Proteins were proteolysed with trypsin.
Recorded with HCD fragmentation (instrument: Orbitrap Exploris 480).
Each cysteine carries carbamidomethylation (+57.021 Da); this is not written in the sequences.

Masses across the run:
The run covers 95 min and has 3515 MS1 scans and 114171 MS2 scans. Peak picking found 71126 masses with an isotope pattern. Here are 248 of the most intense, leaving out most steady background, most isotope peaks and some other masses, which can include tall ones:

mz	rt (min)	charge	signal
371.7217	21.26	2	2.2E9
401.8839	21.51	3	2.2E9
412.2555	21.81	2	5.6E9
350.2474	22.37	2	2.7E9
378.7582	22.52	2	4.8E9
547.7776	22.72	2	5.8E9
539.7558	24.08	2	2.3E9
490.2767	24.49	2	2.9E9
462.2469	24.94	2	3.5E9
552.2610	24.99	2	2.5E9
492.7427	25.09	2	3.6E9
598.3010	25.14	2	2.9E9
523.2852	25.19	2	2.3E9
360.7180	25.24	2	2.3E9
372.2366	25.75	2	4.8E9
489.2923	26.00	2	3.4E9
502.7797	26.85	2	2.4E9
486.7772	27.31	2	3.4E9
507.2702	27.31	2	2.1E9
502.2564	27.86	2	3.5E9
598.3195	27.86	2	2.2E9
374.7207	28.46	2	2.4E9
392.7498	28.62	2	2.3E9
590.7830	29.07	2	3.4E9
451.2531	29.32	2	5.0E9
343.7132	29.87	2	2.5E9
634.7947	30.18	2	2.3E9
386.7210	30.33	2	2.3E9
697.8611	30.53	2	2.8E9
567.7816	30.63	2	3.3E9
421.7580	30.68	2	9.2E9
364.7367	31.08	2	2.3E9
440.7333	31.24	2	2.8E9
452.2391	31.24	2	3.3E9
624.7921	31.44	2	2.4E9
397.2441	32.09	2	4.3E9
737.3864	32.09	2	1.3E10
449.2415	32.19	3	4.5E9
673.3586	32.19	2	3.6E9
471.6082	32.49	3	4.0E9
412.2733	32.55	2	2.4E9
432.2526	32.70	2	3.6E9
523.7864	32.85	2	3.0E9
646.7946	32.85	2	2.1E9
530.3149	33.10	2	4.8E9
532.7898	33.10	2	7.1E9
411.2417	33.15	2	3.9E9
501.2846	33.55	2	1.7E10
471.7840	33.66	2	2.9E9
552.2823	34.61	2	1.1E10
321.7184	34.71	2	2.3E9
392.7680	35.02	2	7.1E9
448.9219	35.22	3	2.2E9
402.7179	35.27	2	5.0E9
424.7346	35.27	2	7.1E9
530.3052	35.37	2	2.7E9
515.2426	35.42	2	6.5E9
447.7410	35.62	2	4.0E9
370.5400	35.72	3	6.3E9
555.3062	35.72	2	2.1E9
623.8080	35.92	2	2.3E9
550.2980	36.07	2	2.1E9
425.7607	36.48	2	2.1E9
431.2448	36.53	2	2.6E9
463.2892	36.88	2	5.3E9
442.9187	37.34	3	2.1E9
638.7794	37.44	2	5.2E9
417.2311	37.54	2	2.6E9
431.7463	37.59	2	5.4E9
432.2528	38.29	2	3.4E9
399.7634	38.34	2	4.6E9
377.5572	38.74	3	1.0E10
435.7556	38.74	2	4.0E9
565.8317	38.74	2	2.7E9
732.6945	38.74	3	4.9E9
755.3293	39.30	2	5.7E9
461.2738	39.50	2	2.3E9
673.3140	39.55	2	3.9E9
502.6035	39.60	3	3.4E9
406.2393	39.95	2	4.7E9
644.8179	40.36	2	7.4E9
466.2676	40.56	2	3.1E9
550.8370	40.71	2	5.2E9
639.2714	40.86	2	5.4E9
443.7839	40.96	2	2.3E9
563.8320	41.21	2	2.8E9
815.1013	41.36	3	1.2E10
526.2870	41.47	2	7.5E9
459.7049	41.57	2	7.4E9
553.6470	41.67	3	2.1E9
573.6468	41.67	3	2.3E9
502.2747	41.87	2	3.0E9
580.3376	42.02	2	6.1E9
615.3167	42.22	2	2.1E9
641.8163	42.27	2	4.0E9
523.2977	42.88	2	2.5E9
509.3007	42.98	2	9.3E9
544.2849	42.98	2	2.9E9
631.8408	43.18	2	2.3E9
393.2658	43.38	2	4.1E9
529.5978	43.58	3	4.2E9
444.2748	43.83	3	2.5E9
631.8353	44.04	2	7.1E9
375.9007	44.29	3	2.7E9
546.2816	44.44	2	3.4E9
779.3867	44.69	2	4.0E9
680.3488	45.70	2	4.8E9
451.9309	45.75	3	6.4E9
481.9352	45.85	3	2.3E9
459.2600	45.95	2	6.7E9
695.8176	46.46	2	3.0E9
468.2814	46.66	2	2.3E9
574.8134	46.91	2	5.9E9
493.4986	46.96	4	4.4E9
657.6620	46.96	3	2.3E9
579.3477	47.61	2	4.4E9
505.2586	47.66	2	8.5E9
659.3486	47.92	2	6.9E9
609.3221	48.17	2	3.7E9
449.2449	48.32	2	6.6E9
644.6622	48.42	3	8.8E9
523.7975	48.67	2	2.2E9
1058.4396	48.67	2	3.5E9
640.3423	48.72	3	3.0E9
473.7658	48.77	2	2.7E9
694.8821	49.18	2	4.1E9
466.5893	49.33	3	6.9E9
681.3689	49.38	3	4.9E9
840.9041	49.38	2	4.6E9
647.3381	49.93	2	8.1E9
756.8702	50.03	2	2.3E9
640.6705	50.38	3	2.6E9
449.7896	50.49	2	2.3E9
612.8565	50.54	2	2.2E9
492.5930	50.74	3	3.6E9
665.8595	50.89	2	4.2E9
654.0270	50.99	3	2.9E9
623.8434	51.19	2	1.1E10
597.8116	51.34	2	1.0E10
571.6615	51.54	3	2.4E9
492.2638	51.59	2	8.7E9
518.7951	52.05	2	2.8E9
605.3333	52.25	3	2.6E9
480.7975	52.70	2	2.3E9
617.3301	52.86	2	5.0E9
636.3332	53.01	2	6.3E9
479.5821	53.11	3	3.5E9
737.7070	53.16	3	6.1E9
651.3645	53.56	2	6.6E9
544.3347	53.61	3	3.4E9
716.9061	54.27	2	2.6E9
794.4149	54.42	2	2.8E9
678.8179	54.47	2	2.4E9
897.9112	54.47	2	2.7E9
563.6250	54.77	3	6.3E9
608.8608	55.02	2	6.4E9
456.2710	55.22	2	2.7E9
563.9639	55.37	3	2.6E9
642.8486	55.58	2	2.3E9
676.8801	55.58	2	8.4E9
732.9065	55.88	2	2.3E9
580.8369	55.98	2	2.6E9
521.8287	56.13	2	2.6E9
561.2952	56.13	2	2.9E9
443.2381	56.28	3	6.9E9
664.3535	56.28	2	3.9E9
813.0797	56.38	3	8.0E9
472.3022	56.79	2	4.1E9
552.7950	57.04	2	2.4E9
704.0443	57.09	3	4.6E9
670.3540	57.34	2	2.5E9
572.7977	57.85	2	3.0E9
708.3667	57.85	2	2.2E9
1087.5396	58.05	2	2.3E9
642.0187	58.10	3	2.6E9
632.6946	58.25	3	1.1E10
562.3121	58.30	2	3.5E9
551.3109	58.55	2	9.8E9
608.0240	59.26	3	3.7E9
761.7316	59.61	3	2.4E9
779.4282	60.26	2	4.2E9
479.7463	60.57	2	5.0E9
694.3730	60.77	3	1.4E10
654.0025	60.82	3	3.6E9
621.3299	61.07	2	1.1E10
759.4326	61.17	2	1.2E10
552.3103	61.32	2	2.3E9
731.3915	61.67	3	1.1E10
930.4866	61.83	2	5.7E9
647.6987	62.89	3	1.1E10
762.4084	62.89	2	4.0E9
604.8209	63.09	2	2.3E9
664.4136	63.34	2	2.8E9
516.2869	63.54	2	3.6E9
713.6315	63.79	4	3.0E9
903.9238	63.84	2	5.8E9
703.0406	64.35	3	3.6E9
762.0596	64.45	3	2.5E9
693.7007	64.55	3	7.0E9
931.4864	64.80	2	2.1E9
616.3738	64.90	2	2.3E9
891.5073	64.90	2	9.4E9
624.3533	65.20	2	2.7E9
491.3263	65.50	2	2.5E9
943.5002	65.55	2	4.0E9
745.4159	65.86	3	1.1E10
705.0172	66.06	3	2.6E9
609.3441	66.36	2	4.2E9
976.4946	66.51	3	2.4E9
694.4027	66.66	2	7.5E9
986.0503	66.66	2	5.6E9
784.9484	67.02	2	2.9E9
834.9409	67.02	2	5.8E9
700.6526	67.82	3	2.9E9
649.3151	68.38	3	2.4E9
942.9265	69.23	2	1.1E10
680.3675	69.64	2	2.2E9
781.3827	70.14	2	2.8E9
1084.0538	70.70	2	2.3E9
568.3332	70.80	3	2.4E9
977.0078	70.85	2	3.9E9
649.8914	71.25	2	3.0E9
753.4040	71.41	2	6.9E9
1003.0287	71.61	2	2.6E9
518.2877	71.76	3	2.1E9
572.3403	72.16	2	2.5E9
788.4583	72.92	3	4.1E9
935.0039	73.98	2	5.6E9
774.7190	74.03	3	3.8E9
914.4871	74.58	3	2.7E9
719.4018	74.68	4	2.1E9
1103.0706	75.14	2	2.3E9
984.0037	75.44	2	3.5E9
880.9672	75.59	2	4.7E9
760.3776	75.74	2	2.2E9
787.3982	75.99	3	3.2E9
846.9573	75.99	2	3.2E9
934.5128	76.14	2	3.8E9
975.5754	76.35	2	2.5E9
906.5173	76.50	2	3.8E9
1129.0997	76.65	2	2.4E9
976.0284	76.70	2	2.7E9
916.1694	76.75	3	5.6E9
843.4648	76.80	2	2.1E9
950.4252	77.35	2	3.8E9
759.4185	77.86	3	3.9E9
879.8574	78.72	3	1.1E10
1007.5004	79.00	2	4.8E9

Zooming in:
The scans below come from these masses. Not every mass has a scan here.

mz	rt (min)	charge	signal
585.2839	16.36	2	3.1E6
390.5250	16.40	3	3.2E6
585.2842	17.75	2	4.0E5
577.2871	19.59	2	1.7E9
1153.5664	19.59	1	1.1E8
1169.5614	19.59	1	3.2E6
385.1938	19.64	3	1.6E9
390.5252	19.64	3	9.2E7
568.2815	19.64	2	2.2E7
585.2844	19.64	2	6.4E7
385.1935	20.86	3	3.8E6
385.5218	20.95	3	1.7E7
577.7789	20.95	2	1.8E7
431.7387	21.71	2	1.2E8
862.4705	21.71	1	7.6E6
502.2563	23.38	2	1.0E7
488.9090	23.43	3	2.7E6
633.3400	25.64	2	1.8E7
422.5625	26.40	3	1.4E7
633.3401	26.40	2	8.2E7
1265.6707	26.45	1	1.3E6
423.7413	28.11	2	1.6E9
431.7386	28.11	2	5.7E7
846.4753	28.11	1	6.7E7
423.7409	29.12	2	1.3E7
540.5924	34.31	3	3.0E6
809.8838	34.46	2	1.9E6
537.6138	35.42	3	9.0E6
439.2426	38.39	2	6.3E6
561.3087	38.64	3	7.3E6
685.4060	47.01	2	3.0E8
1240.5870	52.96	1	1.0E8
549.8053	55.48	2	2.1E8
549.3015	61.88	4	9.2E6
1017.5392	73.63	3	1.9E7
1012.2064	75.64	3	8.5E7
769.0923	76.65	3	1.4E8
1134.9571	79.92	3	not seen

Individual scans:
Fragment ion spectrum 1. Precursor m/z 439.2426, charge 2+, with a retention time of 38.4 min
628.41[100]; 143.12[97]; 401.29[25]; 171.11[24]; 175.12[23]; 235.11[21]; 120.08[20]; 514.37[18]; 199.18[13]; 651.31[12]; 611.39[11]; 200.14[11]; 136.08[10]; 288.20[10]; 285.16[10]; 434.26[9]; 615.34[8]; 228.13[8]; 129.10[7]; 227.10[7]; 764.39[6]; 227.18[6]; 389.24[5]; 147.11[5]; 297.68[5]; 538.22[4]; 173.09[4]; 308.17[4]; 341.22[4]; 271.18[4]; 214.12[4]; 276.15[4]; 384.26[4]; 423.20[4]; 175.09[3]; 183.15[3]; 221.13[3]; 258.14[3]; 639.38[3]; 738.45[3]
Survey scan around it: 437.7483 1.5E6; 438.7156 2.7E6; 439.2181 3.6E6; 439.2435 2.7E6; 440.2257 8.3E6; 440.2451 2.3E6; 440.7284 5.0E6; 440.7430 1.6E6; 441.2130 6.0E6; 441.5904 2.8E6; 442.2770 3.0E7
Ion assignments: y1 147.11 | y2 276.15 | y3 389.24 | y6 764.39 | b2 228.13 | y1-H2O 129.10 | y2-H2O 258.14 | a2 200.14 | immonium F 120.08
Matches:
* LNNFLEK [0.75]

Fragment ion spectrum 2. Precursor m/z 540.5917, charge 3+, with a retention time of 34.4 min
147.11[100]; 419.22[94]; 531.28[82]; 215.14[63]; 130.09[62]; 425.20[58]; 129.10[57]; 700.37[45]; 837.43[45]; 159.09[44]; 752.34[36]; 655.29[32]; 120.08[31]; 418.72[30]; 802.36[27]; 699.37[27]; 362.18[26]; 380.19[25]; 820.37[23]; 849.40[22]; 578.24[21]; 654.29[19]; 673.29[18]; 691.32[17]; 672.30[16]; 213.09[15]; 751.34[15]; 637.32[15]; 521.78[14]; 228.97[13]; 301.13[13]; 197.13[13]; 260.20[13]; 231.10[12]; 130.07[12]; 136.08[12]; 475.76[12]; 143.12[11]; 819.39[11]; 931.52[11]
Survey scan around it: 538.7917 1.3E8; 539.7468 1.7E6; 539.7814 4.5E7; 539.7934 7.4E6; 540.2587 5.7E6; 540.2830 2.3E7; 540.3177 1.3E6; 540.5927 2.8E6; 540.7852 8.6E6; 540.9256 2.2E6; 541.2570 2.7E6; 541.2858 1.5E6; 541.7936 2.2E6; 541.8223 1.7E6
Ion assignments: y1 147.11 | y8 931.52 | b11²⁺ 672.30 | y1-H2O 129.10 | y1-NH3 130.09 | y9-NH3²⁺ 521.78 | a2 231.10 | immonium W 159.09
Matches:
* EEWDQGEEIVKEK isolated at M+1 [0.45]

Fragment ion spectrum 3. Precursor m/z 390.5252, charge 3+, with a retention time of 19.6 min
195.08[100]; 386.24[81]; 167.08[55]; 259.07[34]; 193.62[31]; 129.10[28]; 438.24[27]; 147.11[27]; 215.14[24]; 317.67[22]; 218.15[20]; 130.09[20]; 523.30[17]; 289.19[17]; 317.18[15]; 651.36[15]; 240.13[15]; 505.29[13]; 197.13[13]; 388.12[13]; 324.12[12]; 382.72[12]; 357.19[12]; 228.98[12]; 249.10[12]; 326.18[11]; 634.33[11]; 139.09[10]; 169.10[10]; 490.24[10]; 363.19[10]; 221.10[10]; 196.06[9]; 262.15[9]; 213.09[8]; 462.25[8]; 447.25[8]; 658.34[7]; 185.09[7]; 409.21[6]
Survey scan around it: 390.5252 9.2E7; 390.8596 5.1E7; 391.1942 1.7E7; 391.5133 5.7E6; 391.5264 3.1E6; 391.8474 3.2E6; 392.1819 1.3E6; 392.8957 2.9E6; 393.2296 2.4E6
Ion assignments: y1 147.11 | y2 218.15 | y3 289.19 | y4 386.24 | y4²⁺ 193.62 | y5 523.30 | y5²⁺ 262.15 | y6 651.36 | y6²⁺ 326.18 | y7²⁺ 382.72 | y8²⁺ 447.25 | y1-H2O 129.10 | y1-NH3 130.09 | y6-NH3 634.33 | y6-NH3²⁺ 317.67 | y8-H2O²⁺ 438.24 | b2-CH4SO 213.09 | b2-H2O 259.07 | b3-H2O 388.12 | internal PA 169.10 | internal PAA 240.13
Matches:
* EM[+15.9949]EIQHPAAK [0.99]

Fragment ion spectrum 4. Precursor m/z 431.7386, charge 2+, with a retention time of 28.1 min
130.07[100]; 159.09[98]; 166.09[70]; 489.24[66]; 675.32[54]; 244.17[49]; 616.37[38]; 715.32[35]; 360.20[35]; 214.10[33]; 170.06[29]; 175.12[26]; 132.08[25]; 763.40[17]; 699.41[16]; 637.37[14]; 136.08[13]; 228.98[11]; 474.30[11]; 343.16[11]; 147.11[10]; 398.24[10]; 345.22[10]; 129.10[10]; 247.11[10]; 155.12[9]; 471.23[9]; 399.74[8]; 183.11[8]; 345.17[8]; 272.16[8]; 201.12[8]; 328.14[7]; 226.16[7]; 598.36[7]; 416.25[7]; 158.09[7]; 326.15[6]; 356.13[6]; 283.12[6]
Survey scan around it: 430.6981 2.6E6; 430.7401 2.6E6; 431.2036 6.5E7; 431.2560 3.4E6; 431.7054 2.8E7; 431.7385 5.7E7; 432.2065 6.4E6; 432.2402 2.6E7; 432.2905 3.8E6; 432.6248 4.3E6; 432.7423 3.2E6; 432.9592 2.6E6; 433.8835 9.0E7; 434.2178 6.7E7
Ion assignments: y1 147.11 | y2 244.17 | y3 345.22 | y4 416.25 | y6 616.37 | y7 763.40 | b2 247.11 | y1-H2O 129.10 | y2-H2O 226.16 | y4-H2O 398.24 | y6-H2O 598.36 | y7-CH4SO 699.41 | b2-CH4SO 183.11 | parent-CH4SO²⁺ 399.74
Matches:
* VM[+15.9949]SIATPK [0.99]

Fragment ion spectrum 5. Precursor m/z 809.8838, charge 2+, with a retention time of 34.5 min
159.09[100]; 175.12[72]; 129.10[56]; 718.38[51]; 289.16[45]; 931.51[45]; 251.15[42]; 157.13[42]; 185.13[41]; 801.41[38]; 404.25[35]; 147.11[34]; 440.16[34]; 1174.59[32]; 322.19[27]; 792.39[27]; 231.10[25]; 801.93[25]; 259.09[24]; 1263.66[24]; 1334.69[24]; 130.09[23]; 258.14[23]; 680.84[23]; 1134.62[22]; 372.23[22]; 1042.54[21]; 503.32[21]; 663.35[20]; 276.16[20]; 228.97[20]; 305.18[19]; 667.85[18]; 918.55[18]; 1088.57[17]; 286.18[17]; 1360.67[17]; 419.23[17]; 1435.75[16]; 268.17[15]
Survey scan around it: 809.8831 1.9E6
Ion assignments: y1 147.11 | y2 276.16 | y3 404.25 | y4 503.32 | y8 931.51 | y10 1174.59 | y11 1360.67 | y11²⁺ 680.84 | b2 259.09 | y1-H2O 129.10 | y1-NH3 130.09 | y2-H2O 258.14 | y9-NH3 1042.54 | a2 231.10 | immonium W 159.09
Matches:
* EEWDQGEEIVKEK [0.99]

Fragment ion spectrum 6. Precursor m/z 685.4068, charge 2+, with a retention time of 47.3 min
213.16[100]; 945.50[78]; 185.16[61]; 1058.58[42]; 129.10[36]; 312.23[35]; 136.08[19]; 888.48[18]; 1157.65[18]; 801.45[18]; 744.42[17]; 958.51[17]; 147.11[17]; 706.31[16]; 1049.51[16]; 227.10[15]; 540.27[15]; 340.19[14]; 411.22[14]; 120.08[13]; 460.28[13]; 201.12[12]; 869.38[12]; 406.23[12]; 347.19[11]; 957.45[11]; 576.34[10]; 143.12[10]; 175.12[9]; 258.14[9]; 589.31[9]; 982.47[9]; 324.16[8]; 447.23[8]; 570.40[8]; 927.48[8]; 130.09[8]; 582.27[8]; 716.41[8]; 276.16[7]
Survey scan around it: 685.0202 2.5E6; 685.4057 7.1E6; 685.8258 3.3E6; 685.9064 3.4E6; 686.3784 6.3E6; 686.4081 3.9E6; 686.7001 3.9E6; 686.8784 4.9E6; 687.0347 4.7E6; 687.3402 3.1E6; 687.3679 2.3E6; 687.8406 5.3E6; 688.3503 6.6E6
Ion assignments: y1 147.11 | y4 406.23 | y6 576.34 | y8 744.42 | y9 801.45 | y10 888.48 | y11 945.50 | y12 1058.58 | y13 1157.65 | b2 213.16 | b3 312.23 | y1-H2O 129.10 | y1-NH3 130.09 | y11-H2O 927.48 | a2 185.16 | internal LS 201.12 | internal IGS 258.14
Matches:
* VLVIGSGPAGLSATK [0.99]

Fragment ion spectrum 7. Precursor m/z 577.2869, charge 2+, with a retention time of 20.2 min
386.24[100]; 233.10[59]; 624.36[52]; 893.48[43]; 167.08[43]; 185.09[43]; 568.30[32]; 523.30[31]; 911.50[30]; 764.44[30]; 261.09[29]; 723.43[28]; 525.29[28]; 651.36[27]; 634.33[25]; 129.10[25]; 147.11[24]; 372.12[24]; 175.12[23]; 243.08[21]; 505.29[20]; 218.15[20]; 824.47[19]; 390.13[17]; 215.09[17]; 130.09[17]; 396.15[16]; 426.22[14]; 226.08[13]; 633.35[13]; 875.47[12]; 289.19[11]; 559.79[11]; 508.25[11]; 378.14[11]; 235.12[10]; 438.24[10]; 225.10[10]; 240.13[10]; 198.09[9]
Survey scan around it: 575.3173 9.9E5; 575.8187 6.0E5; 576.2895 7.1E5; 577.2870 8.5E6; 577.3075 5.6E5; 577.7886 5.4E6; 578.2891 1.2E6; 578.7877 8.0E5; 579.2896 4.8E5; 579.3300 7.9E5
Against scan 3, this peptide measures about 15.99 Da lighter. Recurring here: that scan's y1, y2, y3, y4, y5 and y6.
Ion assignments: y1 147.11 | y2 218.15 | y3 289.19 | y4 386.24 | y5 523.30 | y6 651.36 | y7 764.44 | y8 893.48 | b2 261.09 | b3 390.13 | y1-H2O 129.10 | y1-NH3 130.09 | y6-NH3 634.33 | y8-H2O 875.47 | y8-H2O²⁺ 438.24 | b2-H2O 243.08 | b3-H2O 372.12 | a2 233.10 | internal HP 235.12 | internal PAA 240.13 | internal EIQH 508.25
Matches:
* EMEIQHPAAK [0.99]

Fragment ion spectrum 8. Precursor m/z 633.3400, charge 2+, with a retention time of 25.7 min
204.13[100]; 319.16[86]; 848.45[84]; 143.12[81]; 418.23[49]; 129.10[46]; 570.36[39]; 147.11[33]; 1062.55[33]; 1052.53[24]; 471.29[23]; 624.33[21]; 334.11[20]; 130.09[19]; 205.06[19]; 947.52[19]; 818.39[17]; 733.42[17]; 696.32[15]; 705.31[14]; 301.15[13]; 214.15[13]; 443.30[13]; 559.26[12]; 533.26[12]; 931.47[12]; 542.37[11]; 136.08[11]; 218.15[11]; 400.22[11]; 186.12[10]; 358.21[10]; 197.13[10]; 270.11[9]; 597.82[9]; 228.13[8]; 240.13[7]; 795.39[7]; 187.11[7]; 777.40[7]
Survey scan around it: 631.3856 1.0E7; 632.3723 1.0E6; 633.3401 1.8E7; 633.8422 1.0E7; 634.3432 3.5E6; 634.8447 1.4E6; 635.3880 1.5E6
Ion assignments: y1 147.11 | y2 204.13 | y3 319.16 | y4 418.23 | y5 533.26 | y6 696.32 | y7 795.39 | y10 1052.53 | y11²⁺ 597.82 | b2 214.15 | b4 358.21 | b5 471.29 | b6 570.36 | b7 733.42 | b8 848.45 | b9 947.52 | b10 1062.55 | y1-H2O 129.10 | y1-NH3 130.09 | y2-H2O 186.12 | y2-NH3 187.11 | y3-H2O 301.15 | y4-H2O 400.22 | b2-NH3 197.13 | a5 443.30 | a6 542.37 | parent-H2O²⁺ 624.33 | immonium Y 136.08
Matches:
* AK[+14.0157]GSLVYDVDGK [0.90]

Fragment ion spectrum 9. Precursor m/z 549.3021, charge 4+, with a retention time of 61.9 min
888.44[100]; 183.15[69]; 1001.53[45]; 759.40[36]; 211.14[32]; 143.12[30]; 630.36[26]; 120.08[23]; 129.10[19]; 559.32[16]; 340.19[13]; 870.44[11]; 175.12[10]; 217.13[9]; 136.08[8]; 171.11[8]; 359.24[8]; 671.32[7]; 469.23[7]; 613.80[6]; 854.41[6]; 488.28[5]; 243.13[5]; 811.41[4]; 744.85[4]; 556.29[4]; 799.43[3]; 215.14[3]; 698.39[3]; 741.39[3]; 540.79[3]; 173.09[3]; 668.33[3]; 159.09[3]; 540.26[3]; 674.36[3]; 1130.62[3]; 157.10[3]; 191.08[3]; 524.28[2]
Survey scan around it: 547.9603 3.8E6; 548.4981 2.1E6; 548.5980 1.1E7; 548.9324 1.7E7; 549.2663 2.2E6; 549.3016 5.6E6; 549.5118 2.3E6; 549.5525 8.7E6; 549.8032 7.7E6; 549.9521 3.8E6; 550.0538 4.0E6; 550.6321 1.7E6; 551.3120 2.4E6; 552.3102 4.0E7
Ion assignments: y6 698.39 | y7 799.43 | y10 1130.62 | b2 171.11 | y1-H2O 129.10 | a2 143.12 | immonium F 120.08
Matches:
* GIEAGLSSIHVFIATSDVHLK [0.60]

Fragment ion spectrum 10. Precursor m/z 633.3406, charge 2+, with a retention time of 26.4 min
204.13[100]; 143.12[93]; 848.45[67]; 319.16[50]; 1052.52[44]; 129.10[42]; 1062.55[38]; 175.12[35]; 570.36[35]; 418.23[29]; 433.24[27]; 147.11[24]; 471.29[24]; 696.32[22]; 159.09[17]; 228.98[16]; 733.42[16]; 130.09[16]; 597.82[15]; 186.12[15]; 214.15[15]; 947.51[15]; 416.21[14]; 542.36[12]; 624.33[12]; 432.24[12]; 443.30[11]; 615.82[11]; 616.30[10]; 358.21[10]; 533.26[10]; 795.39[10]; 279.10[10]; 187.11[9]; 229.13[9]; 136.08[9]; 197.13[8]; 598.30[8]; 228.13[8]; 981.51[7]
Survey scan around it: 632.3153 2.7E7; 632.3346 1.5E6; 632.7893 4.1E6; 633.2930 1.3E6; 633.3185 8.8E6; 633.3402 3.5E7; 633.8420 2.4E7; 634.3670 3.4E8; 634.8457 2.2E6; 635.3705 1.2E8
Same precursor as scan 8. The peaks in common include that scan's y2, y3, y4, y5, y6, y7, y10 and y11²⁺.
Ion assignments: y1 147.11 | y2 204.13 | y3 319.16 | y4 418.23 | y5 533.26 | y6 696.32 | y7 795.39 | y10 1052.52 | y11²⁺ 597.82 | b2 214.15 | b4 358.21 | b5 471.29 | b6 570.36 | b7 733.42 | b8 848.45 | b10 1062.55 | y1-H2O 129.10 | y1-NH3 130.09 | y2-H2O 186.12 | y2-NH3 187.11 | b2-NH3 197.13 | b8-NH3²⁺ 416.21 | a5 443.30 | a6 542.36 | parent-H2O²⁺ 624.33 | internal YD 279.10 | immonium Y 136.08
Matches:
* AK[+14.0157]GSLVYDVDGK [0.90]

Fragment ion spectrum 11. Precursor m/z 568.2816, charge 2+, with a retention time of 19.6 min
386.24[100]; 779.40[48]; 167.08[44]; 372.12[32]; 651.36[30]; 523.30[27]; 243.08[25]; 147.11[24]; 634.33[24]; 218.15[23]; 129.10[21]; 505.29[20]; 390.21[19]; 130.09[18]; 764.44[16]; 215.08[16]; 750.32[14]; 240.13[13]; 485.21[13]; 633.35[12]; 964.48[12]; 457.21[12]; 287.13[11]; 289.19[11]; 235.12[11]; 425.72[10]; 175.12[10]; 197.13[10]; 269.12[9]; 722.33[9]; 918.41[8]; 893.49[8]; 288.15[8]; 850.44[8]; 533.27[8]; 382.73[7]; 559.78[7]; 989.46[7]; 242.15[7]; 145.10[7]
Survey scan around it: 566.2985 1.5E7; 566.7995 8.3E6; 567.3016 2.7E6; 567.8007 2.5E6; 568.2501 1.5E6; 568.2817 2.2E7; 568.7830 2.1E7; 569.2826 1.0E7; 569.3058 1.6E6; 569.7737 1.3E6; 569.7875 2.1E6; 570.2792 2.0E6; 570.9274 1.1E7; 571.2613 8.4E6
Compared with scan 7, the neutral mass is about 18.01 Da lighter. The peaks in common include scan 7's y1, y2, y3, y4, y5, y6, y7 and y8. Shifted by that mass: that scan's b2 to 243.08, b3 to 372.12.
Ion assignments: y1 147.11 | y2 218.15 | y3 289.19 | y4 386.24 | y5 523.30 | y6 651.36 | y7 764.44 | y7²⁺ 382.73 | y8 893.49 | b2 243.08 | b3 372.12 | b4 485.21 | b6 750.32 | b8 918.41 | b9 989.46 | y1-H2O 129.10 | y1-NH3 130.09 | y6-NH3 634.33 | a2 215.08 | a4 457.21 | a6 722.33 | internal HP 235.12 | internal PAA 240.13 | internal IQ 242.15
Matches:
* E[-18.0106]MEIQHPAAK [0.80]
* EME[-18.0106]IQHPAAK [0.10]

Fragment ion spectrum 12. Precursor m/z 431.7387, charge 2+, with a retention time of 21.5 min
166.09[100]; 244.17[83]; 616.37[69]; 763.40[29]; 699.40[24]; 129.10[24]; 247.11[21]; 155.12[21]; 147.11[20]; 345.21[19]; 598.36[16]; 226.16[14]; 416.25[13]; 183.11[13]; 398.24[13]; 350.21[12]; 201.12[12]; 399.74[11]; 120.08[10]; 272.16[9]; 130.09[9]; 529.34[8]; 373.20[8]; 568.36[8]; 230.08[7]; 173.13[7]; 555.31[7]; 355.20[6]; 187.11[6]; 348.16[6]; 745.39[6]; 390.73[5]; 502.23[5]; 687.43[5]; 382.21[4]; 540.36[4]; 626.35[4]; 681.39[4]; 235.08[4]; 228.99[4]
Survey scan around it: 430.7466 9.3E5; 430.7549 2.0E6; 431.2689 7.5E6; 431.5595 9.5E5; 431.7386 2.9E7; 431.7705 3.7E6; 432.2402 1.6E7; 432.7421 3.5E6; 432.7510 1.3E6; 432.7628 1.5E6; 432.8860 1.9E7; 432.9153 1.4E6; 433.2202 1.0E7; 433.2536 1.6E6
The same precursor as scan 4, but 7 min earlier. The peaks in common include that scan's b2, y1, y2, y3, y4, y6 and y7.
Ion assignments: y1 147.11 | y2 244.17 | y3 345.21 | y4 416.25 | y5 529.34 | y6 616.37 | y7 763.40 | y7²⁺ 382.21 | b2 247.11 | y1-H2O 129.10 | y1-NH3 130.09 | y2-H2O 226.16 | y4-H2O 398.24 | y6-H2O 598.36 | y7-CH4SO 699.40 | y7-H2O 745.39 | y7-CH4SO²⁺ 350.21 | y7-H2O²⁺ 373.20 | b2-CH4SO 183.11 | b6-CH4SO 555.31 | parent-CH4SO²⁺ 399.74 | internal SI-CO 173.13 | internal SI 201.12 | internal M[+15.9949]S 235.08 | internal SIA 272.16 | internal M[+15.9949]SI 348.16
Matches:
* VM[+15.9949]SIATPK [0.99]

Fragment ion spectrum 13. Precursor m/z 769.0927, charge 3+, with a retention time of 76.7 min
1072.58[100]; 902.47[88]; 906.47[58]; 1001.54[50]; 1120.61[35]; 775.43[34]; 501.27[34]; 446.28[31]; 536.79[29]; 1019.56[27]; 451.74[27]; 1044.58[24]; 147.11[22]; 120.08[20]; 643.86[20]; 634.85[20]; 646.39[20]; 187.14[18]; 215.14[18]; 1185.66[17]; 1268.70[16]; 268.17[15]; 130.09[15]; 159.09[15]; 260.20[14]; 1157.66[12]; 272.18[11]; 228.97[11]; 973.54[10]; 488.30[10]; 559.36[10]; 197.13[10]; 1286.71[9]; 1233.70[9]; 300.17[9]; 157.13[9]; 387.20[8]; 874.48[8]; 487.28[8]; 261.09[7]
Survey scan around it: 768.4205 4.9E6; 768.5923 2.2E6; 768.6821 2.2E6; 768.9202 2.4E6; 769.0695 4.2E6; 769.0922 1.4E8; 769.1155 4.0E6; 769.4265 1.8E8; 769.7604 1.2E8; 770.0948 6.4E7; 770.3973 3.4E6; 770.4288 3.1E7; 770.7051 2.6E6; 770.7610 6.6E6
Ion assignments: y1 147.11 | y2 260.20 | y3 446.28 | y4 559.36 | y5 646.39 | y6 775.43 | y7 906.47 | y8 1019.56 | y9 1120.61 | y10 1233.70 | b4 488.30 | b8 902.47 | b8²⁺ 451.74 | b9 1001.54 | b9²⁺ 501.27 | b10 1072.58 | b10²⁺ 536.79 | b11 1185.66 | b12 1286.71 | b12²⁺ 643.86 | y1-NH3 130.09 | b12-H2O 1268.70 | b12-H2O²⁺ 634.85 | a8 874.48 | a9 973.54 | a10 1044.58 | a11 1157.66 | internal IT-CO 187.14 | internal IT-H2O 197.13 | internal IT 215.14 | internal ME 261.09 | internal LW-CO 272.18 | internal LW 300.17 | internal SLW 387.20 | immonium F 120.08 | immonium W 159.09
Matches:
* FALRPTSEVAITLMESLWIK [0.99]

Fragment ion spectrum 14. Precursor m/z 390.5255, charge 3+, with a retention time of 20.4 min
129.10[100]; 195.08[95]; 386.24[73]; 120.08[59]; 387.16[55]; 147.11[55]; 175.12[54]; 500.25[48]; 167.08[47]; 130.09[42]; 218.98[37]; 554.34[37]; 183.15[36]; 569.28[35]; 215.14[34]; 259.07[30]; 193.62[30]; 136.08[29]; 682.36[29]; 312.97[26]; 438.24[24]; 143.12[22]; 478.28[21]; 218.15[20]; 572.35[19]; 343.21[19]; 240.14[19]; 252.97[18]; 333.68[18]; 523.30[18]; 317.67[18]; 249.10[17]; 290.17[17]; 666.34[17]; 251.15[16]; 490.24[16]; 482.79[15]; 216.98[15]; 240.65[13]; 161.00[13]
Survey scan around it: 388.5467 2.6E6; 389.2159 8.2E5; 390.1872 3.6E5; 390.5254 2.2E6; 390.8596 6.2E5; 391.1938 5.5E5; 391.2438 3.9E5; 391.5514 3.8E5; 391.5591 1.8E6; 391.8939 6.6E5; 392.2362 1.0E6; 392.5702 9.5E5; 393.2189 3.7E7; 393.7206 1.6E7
Same precursor as scan 3. Shared peaks include scan 3's y1, y2, y4, y4²⁺ and y5.
Ion assignments: y1 147.11 | y2 218.15 | y4 386.24 | y4²⁺ 193.62 | y5 523.30 | y1-H2O 129.10 | y1-NH3 130.09 | y6-NH3²⁺ 317.67 | y8-H2O²⁺ 438.24 | b2-H2O 259.07 | internal PAA 240.14
Matches:
* EM[+15.9949]EIQHPAAK [0.90]

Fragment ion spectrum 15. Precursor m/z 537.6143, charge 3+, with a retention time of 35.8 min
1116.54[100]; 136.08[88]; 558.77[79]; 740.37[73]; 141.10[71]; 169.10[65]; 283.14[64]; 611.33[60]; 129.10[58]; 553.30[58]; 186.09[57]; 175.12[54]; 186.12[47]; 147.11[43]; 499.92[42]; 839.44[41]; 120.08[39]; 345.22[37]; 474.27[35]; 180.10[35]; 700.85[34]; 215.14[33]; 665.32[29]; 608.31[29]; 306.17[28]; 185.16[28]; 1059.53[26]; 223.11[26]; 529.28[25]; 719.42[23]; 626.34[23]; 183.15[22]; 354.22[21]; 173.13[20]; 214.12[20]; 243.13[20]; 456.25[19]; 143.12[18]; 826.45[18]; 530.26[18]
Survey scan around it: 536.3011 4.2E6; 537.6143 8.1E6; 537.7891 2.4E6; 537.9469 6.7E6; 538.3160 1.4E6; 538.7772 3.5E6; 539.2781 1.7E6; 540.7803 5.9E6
Ion assignments: y1 175.12 | y3 345.22 | y4 474.27 | y5 611.33 | y5²⁺ 306.17 | y6 740.37 | y7 839.44 | y9 1059.53 | y9²⁺ 530.26 | y10 1116.54 | y10²⁺ 558.77 | y11²⁺ 608.31 | y12²⁺ 665.32 | y13²⁺ 700.85 | y14³⁺ 499.92 | a2 183.15 | internal PA-CO 141.10 | internal PA 169.10 | internal AN 186.09 | internal NV-CO 186.12 | internal NV 214.12 | internal PAN 283.14 | immonium Y 136.08
Matches:
* IPANVGGYVEHEGIR [0.99]

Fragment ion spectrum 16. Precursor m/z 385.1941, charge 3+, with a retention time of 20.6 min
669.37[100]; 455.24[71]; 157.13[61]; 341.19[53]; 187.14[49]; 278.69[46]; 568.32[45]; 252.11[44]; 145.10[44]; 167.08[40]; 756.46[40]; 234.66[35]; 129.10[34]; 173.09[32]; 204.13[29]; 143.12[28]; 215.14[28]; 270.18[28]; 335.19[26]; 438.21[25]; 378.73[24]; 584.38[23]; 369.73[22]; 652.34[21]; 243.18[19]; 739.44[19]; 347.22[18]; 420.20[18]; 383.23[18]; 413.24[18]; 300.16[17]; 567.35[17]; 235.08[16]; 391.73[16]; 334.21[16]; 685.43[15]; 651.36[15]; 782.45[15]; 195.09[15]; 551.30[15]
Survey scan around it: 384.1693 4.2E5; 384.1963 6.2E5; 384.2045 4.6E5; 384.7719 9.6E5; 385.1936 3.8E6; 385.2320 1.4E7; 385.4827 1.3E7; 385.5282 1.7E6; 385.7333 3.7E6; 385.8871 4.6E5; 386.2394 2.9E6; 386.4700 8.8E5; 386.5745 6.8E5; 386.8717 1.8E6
Ion assignments: y3²⁺ 145.10 | y6 651.36 | y1-H2O 129.10
Matches:
* EMEIQHPAAK [0.55]
* WDSLPFGGFK [0.05]

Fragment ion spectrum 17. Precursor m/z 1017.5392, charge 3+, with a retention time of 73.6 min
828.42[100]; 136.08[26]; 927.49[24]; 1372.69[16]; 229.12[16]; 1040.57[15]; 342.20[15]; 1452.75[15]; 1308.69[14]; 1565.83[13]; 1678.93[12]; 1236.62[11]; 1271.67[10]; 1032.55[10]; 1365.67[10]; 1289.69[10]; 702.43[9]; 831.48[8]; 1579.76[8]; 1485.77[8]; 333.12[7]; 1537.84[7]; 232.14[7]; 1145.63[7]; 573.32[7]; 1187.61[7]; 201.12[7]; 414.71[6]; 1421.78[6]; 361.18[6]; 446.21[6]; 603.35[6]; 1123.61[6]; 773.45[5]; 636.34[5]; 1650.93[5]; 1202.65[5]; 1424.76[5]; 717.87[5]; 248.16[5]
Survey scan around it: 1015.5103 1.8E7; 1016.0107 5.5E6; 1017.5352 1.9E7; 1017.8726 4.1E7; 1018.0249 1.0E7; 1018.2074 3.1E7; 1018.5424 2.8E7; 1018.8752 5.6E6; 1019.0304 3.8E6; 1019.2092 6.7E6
Ion assignments: y2 232.14 | y3 361.18 | y7 828.42 | y7²⁺ 414.71 | y8 927.49 | y9 1040.57 | y10 1187.61 | y12 1372.69 | y13 1485.77 | b6 702.43 | b7 831.48 | b9 1032.55 | b10 1145.63 | b10²⁺ 573.32 | b11 1202.65 | b12 1289.69 | b13 1452.75 | b14 1565.83 | b15 1678.93 | y10-CH4SO 1123.61 | y12-CH4SO 1308.69 | y13-CH4SO 1421.78 | b12-H2O 1271.67 | b12-H2O²⁺ 636.34 | b13-H2O²⁺ 717.87 | a13 1424.76 | a14 1537.84 | a15 1650.93 | internal VE-CO 201.12 | internal VE 229.12 | internal GQM[+15.9949] 333.12 | internal IVE 342.20 | internal LGQM[+15.9949] 446.21 | immonium Y 136.08
Matches:
* RVAYIVESNLGSYILGQM[+15.9949]IVPQLEEGR [0.99]

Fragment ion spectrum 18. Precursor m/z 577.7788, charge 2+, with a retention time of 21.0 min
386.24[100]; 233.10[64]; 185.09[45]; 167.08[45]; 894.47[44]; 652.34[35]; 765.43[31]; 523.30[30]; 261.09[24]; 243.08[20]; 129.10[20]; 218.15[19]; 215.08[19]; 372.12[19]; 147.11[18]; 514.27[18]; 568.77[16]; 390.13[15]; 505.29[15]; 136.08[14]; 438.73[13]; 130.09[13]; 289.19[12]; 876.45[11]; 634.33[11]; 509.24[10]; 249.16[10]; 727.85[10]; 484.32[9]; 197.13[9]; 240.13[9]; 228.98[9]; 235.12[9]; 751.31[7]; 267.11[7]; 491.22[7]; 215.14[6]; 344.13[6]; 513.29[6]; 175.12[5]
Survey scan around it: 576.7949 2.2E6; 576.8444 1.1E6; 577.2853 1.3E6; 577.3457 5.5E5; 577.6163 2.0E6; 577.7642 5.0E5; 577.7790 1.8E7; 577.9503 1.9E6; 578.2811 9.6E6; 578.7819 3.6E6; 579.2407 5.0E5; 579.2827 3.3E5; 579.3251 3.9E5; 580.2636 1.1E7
Against scan 7, the neutral mass is about 0.98 Da heavier. The peaks in common include scan 7's b2, b3, y1, y2, y3, y4 and y5. Moved by the same mass: that scan's y6 to 652.34, y7 to 765.43, y8 to 894.47.
Ion assignments: y1 147.11 | y2 218.15 | y3 289.19 | y4 386.24 | y5 523.30 | y6 652.34 | y7 765.43 | y8 894.47 | b2 261.09 | b3 390.13 | y1-H2O 129.10 | y1-NH3 130.09 | y8-H2O 876.45 | y8-H2O²⁺ 438.73 | b2-H2O 243.08 | b3-H2O 372.12 | b6-H2O 751.31 | a2 233.10 | parent-H2O²⁺ 568.77 | internal HP 235.12 | internal PAA 240.13 | internal Q[+0.9840]H 267.11 | internal EIQ[+0.9840]H 509.24
Matches:
* EMEIQ[+0.9840]HPAAK [0.99]

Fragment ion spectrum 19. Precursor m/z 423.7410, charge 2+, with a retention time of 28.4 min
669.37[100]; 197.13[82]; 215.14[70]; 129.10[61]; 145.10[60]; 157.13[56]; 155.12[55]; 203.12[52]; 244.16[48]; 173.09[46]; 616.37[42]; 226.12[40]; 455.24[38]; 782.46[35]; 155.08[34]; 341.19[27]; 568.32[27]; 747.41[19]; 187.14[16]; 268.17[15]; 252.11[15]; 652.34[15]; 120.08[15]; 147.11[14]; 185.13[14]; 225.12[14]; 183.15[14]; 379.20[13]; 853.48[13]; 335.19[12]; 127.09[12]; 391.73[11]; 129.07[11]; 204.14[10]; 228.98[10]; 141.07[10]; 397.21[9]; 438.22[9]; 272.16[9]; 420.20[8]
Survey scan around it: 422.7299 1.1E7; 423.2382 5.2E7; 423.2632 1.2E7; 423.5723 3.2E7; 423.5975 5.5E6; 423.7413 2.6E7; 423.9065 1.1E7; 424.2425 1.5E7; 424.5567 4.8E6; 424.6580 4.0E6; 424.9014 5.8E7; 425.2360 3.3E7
Against scan 4, the neutral mass is about 16.00 Da lighter. Recurring here: that scan's y1, y2 and y6. Moved by the same mass: that scan's y7 to 747.41.
Ion assignments: y1 147.11 | y2 244.16 | y6 616.37 | y7 747.41 | y1-H2O 129.10 | a2 203.12
Matches:
* VMSIATPK [0.99]

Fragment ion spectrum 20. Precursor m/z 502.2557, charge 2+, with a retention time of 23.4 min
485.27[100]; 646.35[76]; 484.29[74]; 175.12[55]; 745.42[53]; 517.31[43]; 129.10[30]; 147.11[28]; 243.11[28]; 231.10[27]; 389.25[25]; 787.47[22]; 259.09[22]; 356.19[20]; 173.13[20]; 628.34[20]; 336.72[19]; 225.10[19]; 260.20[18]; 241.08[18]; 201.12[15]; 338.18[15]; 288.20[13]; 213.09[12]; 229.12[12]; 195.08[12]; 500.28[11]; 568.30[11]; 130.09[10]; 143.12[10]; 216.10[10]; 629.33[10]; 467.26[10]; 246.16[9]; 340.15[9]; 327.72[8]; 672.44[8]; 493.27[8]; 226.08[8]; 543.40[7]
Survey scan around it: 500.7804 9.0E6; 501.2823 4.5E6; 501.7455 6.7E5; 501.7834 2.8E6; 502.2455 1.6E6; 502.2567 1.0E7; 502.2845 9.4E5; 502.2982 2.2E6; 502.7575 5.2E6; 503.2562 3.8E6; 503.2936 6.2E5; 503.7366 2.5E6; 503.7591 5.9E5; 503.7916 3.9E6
Ion assignments: y1 175.12 | y2 288.20 | y3 389.25 | y4 517.31 | y5 646.35 | y6 745.42 | b2 259.09 | y4-NH3 500.28 | y5-H2O 628.34 | b2-H2O 241.08 | b3-H2O 340.15 | a2 231.10 | internal EV-CO 201.12 | internal EV 229.12
Matches:
* EEVEQTLR [0.99]

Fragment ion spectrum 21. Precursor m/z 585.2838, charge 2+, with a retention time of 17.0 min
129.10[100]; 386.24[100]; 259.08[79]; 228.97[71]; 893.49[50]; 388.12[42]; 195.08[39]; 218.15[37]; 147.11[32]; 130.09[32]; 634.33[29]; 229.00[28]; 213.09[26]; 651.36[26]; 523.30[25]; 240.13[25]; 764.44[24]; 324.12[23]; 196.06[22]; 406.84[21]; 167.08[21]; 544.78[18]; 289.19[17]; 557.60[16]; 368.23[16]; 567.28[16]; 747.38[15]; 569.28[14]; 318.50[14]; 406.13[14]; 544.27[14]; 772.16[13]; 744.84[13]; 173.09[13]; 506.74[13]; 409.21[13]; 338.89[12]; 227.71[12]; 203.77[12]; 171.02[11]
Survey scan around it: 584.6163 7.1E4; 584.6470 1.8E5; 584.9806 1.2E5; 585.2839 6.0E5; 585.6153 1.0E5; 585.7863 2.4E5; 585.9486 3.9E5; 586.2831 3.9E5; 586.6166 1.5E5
The same neutral mass as scan 3, in a different charge state, but 3 min earlier. Shared peaks include scan 3's y1, y2, y3, y4, y5 and y6.
Ion assignments: y1 147.11 | y2 218.15 | y3 289.19 | y4 386.24 | y5 523.30 | y6 651.36 | y7 764.44 | y8 893.49 | b3 406.13 | y1-H2O 129.10 | y1-NH3 130.09 | y4-H2O 368.23 | y6-NH3 634.33 | b2-CH4SO 213.09 | b2-H2O 259.08 | b3-H2O 388.12 | internal PAA 240.13
Matches:
* EM[+15.9949]EIQHPAAK [0.99]

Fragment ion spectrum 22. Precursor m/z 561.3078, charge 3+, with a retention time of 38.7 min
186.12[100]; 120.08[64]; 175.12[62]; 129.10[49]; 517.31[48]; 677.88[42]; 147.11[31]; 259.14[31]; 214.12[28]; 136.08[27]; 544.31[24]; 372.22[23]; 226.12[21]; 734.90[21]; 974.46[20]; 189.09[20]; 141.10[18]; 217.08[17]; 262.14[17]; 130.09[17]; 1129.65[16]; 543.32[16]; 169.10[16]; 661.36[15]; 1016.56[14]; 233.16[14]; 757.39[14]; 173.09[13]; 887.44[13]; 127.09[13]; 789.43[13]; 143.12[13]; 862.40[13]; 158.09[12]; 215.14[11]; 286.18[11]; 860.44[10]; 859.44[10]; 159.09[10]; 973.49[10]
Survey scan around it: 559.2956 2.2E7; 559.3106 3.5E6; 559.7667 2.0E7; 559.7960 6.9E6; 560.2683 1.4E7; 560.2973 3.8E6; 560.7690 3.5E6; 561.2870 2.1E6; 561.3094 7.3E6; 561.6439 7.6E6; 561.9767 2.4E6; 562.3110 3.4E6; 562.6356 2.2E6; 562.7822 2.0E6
Ion assignments: y1 147.11 | y2 262.14 | y9 1016.56 | y10 1129.65 | y12²⁺ 677.88 | y13²⁺ 734.90 | b2 214.12 | y1-H2O 129.10 | y1-NH3 130.09 | a2 186.12
Matches:
* NVNPQLAEK[+14.0157]AVELDK [0.20]
* NVNPQLAEKAVE[+14.0157]LDK [0.05]
* NVNPQLAE[+14.0157]KAVELDK [0.05]

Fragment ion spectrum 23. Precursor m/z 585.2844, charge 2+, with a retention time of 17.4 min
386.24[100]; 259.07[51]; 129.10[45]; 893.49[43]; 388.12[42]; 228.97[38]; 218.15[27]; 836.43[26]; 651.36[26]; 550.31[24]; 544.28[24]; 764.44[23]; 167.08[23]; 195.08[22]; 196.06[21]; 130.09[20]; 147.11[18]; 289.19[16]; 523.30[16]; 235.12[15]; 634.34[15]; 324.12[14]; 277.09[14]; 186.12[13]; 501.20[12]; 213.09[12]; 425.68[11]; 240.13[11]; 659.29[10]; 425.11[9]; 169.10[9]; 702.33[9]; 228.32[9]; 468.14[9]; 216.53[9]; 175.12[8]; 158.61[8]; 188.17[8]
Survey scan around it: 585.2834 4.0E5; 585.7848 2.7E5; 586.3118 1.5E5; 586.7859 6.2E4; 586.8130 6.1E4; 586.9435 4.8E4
The same neutral mass as scan 14, in a different charge state, but 3 min earlier. Recurring here: scan 14's y1, y2, y4 and y5.
Ion assignments: y1 147.11 | y2 218.15 | y3 289.19 | y4 386.24 | y5 523.30 | y6 651.36 | y7 764.44 | y8 893.49 | b2 277.09 | y1-H2O 129.10 | y1-NH3 130.09 | y6-NH3 634.34 | b2-CH4SO 213.09 | b2-H2O 259.07 | b3-H2O 388.12 | b4-H2O 501.20 | internal PA 169.10 | internal HP 235.12 | internal PAA 240.13
Matches:
* EM[+15.9949]EIQHPAAK [0.99]

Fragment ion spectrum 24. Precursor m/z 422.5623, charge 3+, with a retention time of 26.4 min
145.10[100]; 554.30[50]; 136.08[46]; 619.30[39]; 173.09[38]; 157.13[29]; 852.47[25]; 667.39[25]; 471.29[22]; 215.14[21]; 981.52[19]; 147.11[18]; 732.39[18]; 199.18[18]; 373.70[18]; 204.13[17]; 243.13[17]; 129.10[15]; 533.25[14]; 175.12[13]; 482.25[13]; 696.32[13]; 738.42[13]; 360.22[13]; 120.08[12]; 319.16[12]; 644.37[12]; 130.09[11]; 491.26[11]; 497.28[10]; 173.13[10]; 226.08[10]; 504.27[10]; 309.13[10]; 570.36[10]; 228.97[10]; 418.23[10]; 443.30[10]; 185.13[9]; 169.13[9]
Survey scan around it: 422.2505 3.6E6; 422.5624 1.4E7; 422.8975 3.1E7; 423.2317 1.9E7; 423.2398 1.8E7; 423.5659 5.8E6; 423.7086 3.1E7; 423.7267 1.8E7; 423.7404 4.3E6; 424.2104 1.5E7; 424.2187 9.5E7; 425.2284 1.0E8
The same neutral mass as scan 8, at another charge. Shared peaks include that scan's b5, b6, y1, y2, y3, y4, y5 and y6.
Ion assignments: y1 147.11 | y2 204.13 | y3 319.16 | y4 418.23 | y5 533.25 | y6 696.32 | b5 471.29 | b6 570.36 | y1-H2O 129.10 | y1-NH3 130.09 | a5 443.30 | immonium Y 136.08
Matches:
* AK[+14.0157]GSLVYDVDGK [0.85]

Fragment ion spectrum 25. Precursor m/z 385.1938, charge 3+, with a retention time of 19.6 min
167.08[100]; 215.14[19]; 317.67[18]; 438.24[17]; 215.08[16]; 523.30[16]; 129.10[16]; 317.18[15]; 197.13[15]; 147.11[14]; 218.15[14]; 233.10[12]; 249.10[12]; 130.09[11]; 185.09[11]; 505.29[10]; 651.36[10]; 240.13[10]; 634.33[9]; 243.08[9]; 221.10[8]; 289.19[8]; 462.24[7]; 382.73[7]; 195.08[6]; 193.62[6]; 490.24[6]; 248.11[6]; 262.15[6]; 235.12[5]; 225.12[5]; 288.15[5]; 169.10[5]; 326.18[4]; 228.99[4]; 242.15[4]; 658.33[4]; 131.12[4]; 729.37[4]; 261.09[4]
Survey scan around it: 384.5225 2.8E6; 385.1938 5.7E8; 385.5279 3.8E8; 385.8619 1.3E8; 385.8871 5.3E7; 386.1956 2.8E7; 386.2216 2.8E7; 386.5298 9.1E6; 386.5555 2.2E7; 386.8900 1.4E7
Same neutral mass as scan 7, at another charge. The peaks in common include that scan's b2, y1, y2, y3, y5 and y6.
Ion assignments: y1 147.11 | y2 218.15 | y3 289.19 | y4²⁺ 193.62 | y5 523.30 | y5²⁺ 262.15 | y6 651.36 | y6²⁺ 326.18 | y7²⁺ 382.73 | b2 261.09 | y1-H2O 129.10 | y1-NH3 130.09 | y6-NH3 634.33 | y6-NH3²⁺ 317.67 | y8-H2O²⁺ 438.24 | b2-H2O 243.08 | a2 233.10 | internal PAA 240.13
Matches:
* EMEIQHPAAK [0.99]

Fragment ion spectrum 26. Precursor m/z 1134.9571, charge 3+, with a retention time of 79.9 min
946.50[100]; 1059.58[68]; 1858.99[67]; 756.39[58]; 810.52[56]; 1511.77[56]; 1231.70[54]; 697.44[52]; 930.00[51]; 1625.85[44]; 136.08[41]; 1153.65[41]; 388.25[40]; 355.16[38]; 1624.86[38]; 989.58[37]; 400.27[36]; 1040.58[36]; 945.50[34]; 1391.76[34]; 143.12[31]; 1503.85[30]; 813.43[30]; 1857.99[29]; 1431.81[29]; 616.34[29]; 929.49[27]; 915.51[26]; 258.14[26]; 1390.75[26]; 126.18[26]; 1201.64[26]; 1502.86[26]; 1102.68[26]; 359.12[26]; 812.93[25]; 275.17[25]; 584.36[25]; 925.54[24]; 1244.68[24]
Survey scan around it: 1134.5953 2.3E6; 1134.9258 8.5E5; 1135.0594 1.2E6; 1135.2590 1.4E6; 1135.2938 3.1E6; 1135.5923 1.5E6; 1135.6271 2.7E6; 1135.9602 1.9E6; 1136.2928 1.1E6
Ion assignments: y2 275.17 | y3 388.25 | y9 989.58 | y10 1102.68 | y11 1231.70 | y13 1431.81 | y14 1502.86 | b5 584.36 | b6 697.44 | b7 810.52 | b8 925.54 | b9 1040.58 | b10 1153.65 | b13 1511.77 | b13²⁺ 756.39 | b14 1624.86 | b14²⁺ 812.93 | y2-NH3 258.14 | internal QDD 359.12 | immonium Y 136.08 | b14²⁺ 13C 813.43 | b14 13C 1625.85
Matches:
* RVTQVIIDDIQDDIYIATVELNFGGLIIQK [0.99]

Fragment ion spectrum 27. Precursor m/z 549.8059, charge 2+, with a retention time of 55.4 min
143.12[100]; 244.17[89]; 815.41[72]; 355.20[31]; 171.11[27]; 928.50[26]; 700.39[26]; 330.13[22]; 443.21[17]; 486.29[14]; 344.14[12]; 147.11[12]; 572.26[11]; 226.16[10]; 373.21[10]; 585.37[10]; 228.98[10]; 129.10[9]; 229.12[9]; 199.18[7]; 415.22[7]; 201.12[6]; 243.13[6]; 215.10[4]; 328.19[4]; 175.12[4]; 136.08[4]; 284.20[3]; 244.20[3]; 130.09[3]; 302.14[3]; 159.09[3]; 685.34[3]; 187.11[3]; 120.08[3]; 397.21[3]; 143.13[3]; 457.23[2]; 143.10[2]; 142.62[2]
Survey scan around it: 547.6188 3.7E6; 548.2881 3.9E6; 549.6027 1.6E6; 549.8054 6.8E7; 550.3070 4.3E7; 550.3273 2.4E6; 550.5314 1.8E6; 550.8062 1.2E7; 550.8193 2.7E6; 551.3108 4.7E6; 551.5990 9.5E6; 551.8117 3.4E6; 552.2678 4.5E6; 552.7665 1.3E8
Ion assignments: y1 147.11 | y2 244.17 | y3 373.21 | y4 486.29 | y5 585.37 | y6 700.39 | y7 815.41 | y8 928.50 | b2 171.11 | b3 284.20 | y1-H2O 129.10 | y1-NH3 130.09 | y2-H2O 226.16 | y3-H2O 355.20 | a2 143.12 | internal DV-CO 187.11 | internal ID-CO 201.12 | internal DV 215.10 | internal ID 229.12 | internal IE 243.13 | internal DVI 328.19 | internal DDV 330.13 | internal IDD 344.14 | internal IDDV 443.21 | internal LIDD 457.23
Matches:
* GLIDDVIEPK [0.99]

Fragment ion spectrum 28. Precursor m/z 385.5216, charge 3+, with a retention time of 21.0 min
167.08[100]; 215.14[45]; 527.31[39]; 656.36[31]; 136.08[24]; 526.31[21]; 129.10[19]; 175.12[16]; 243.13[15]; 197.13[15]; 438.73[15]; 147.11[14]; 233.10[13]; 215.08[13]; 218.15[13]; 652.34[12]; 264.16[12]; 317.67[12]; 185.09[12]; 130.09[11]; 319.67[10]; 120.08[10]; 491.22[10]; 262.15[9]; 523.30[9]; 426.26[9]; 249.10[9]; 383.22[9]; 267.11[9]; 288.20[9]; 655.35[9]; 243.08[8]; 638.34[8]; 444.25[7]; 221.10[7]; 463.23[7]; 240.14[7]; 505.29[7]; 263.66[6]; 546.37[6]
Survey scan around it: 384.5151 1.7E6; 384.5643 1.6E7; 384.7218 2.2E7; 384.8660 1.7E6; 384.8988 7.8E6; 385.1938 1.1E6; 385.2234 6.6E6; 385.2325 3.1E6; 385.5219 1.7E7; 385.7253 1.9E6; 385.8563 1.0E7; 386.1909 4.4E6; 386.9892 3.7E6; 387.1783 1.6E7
The same neutral mass as scan 18, at another charge and at about the same time. Recurring here: that scan's y1, y2, y5 and y6.
Ion assignments: y1 147.11 | y2 218.15 | y5 523.30 | y5²⁺ 262.15 | y6 652.34 | y7²⁺ 383.22 | y1-H2O 129.10 | y1-NH3 130.09 | y8-H2O²⁺ 438.73 | b2-H2O 243.08 | a2 233.10
Matches:
* EMEIQ[+0.9840]HPAAK [0.99]

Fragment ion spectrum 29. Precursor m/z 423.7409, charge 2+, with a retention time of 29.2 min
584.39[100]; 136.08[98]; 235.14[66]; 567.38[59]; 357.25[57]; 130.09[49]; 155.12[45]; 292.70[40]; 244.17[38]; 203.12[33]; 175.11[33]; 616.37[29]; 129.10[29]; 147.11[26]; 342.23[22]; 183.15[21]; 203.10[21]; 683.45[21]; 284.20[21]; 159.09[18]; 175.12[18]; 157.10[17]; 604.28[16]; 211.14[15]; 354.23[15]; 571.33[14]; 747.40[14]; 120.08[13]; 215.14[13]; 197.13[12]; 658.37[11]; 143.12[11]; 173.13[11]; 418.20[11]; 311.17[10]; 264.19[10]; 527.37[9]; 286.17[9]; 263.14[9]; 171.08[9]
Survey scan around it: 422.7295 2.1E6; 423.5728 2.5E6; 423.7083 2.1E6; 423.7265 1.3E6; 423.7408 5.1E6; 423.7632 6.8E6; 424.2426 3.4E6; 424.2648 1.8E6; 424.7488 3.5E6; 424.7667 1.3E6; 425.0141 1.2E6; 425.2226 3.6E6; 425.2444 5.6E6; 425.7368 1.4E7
Same precursor as scan 19. Shared peaks include that scan's y1, y2, y6 and y7.
Ion assignments: y1 147.11 | y2 244.17 | y6 616.37 | y7 747.40 | y1-H2O 129.10 | y1-NH3 130.09 | a2 203.12
Matches:
* VMSIATPK [0.99]

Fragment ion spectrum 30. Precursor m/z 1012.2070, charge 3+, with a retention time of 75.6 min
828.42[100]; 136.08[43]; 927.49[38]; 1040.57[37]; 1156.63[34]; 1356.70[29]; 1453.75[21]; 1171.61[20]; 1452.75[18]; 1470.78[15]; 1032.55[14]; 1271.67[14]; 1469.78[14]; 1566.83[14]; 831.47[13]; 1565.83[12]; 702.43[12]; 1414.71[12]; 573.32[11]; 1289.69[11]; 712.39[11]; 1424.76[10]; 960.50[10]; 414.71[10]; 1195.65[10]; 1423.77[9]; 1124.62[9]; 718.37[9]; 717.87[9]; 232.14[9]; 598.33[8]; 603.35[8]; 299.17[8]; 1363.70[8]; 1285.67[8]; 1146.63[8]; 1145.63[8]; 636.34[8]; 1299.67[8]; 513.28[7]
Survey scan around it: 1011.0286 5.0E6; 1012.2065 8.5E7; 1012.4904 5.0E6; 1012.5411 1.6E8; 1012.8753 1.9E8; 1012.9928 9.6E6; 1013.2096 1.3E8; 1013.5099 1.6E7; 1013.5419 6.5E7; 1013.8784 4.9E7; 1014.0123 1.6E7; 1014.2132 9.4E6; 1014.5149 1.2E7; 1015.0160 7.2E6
Against scan 17, this peptide measures about 16.00 Da lighter. The peaks in common include that scan's b12, b13, b14, y2, y7, y7²⁺, y8 and y9. Shifted by that mass: scan 17's y10 to 1171.61, y12 to 1356.70, y13 to 1469.78.
Ion assignments: y2 232.14 | y7 828.42 | y7²⁺ 414.71 | y8 927.49 | y9 1040.57 | y10 1171.61 | y11 1299.67 | y12 1356.70 | y13 1469.78 | b6 702.43 | b7 831.47 | b9 1032.55 | b10 1145.63 | b10²⁺ 573.32 | b12 1289.69 | b13 1452.75 | b14 1565.83 | b12-H2O 1271.67 | b12-H2O²⁺ 636.34 | b13-H2O²⁺ 717.87 | a13 1424.76 | internal LGQ 299.17 | immonium Y 136.08 | b13-H2O²⁺ 13C 718.37 | b10 13C 1146.63 | b13 13C 1453.75 | y13 13C 1470.78 | b14 13C 1566.83
Matches:
* RVAYIVESNLGSYILGQMIVPQLEEGR [0.99]

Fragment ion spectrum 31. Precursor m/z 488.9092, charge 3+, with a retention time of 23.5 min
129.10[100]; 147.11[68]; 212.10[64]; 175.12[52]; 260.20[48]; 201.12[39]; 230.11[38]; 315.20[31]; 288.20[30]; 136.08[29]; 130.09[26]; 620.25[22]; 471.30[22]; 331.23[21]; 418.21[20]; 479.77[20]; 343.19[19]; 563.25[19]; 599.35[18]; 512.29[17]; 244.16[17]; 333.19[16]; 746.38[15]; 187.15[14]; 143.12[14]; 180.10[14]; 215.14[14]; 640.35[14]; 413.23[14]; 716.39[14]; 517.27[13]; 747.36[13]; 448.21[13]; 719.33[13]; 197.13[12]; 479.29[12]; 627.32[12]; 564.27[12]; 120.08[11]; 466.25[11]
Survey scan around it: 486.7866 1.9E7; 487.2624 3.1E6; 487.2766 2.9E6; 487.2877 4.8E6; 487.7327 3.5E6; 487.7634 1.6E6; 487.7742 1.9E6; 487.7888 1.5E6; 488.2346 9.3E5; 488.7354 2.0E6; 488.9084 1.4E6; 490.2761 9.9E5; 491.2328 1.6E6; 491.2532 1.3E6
Ion assignments: y1 175.12 | y3 333.19 | y4 448.21 | y6 620.25 | y7 719.33 | b2 215.14 | b5 599.35 | b6 746.38 | b2-H2O 197.13 | a2 187.15
Matches:
* TIREVM[+15.9949]VGDDTGR [0.90]

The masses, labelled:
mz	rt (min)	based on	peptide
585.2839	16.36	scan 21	EM[+15.9949]EIQHPAAK
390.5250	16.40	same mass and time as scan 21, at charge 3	EM[+15.9949]EIQHPAAK
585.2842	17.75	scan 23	EM[+15.9949]EIQHPAAK
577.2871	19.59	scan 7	EMEIQHPAAK
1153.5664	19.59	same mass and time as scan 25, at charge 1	EMEIQHPAAK
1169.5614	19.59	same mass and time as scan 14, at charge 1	EM[+15.9949]EIQHPAAK
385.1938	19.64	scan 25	EMEIQHPAAK
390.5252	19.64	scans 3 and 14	EM[+15.9949]EIQHPAAK
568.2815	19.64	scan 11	E[-18.0106]MEIQHPAAK (site uncertain)
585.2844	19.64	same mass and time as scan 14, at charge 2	EM[+15.9949]EIQHPAAK
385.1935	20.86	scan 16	EMEIQHPAAK (uncertain)
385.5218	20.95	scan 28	EMEIQ[+0.9840]HPAAK
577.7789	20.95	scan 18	EMEIQ[+0.9840]HPAAK
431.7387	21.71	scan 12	VM[+15.9949]SIATPK
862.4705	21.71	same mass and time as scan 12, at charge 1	VM[+15.9949]SIATPK
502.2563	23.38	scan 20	EEVEQTLR
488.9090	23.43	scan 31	TIREVM[+15.9949]VGDDTGR
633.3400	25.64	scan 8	AK[+14.0157]GSLVYDVDGK
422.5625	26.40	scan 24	AK[+14.0157]GSLVYDVDGK
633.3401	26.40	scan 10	AK[+14.0157]GSLVYDVDGK
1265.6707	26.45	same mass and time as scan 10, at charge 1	AK[+14.0157]GSLVYDVDGK
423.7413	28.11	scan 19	VMSIATPK
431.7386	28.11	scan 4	VM[+15.9949]SIATPK
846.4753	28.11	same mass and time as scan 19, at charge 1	VMSIATPK
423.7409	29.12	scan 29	VMSIATPK
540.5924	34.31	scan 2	EEWDQGEEIVKEK isolated at M+1 (only a guess)
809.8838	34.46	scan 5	EEWDQGEEIVKEK
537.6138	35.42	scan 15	IPANVGGYVEHEGIR
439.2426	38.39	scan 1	LNNFLEK (uncertain)
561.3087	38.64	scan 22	NVNPQLAEK[+14.0157]AVELDK (only a guess)
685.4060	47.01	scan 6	VLVIGSGPAGLSATK
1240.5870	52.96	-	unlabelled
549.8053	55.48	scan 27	GLIDDVIEPK
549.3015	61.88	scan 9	GIEAGLSSIHVFIATSDVHLK (uncertain)
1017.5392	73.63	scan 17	RVAYIVESNLGSYILGQM[+15.9949]IVPQLEEGR
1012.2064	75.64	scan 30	RVAYIVESNLGSYILGQMIVPQLEEGR
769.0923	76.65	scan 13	FALRPTSEVAITLMESLWIK
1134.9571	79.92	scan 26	RVTQVIIDDIQDDIYIATVELNFGGLIIQK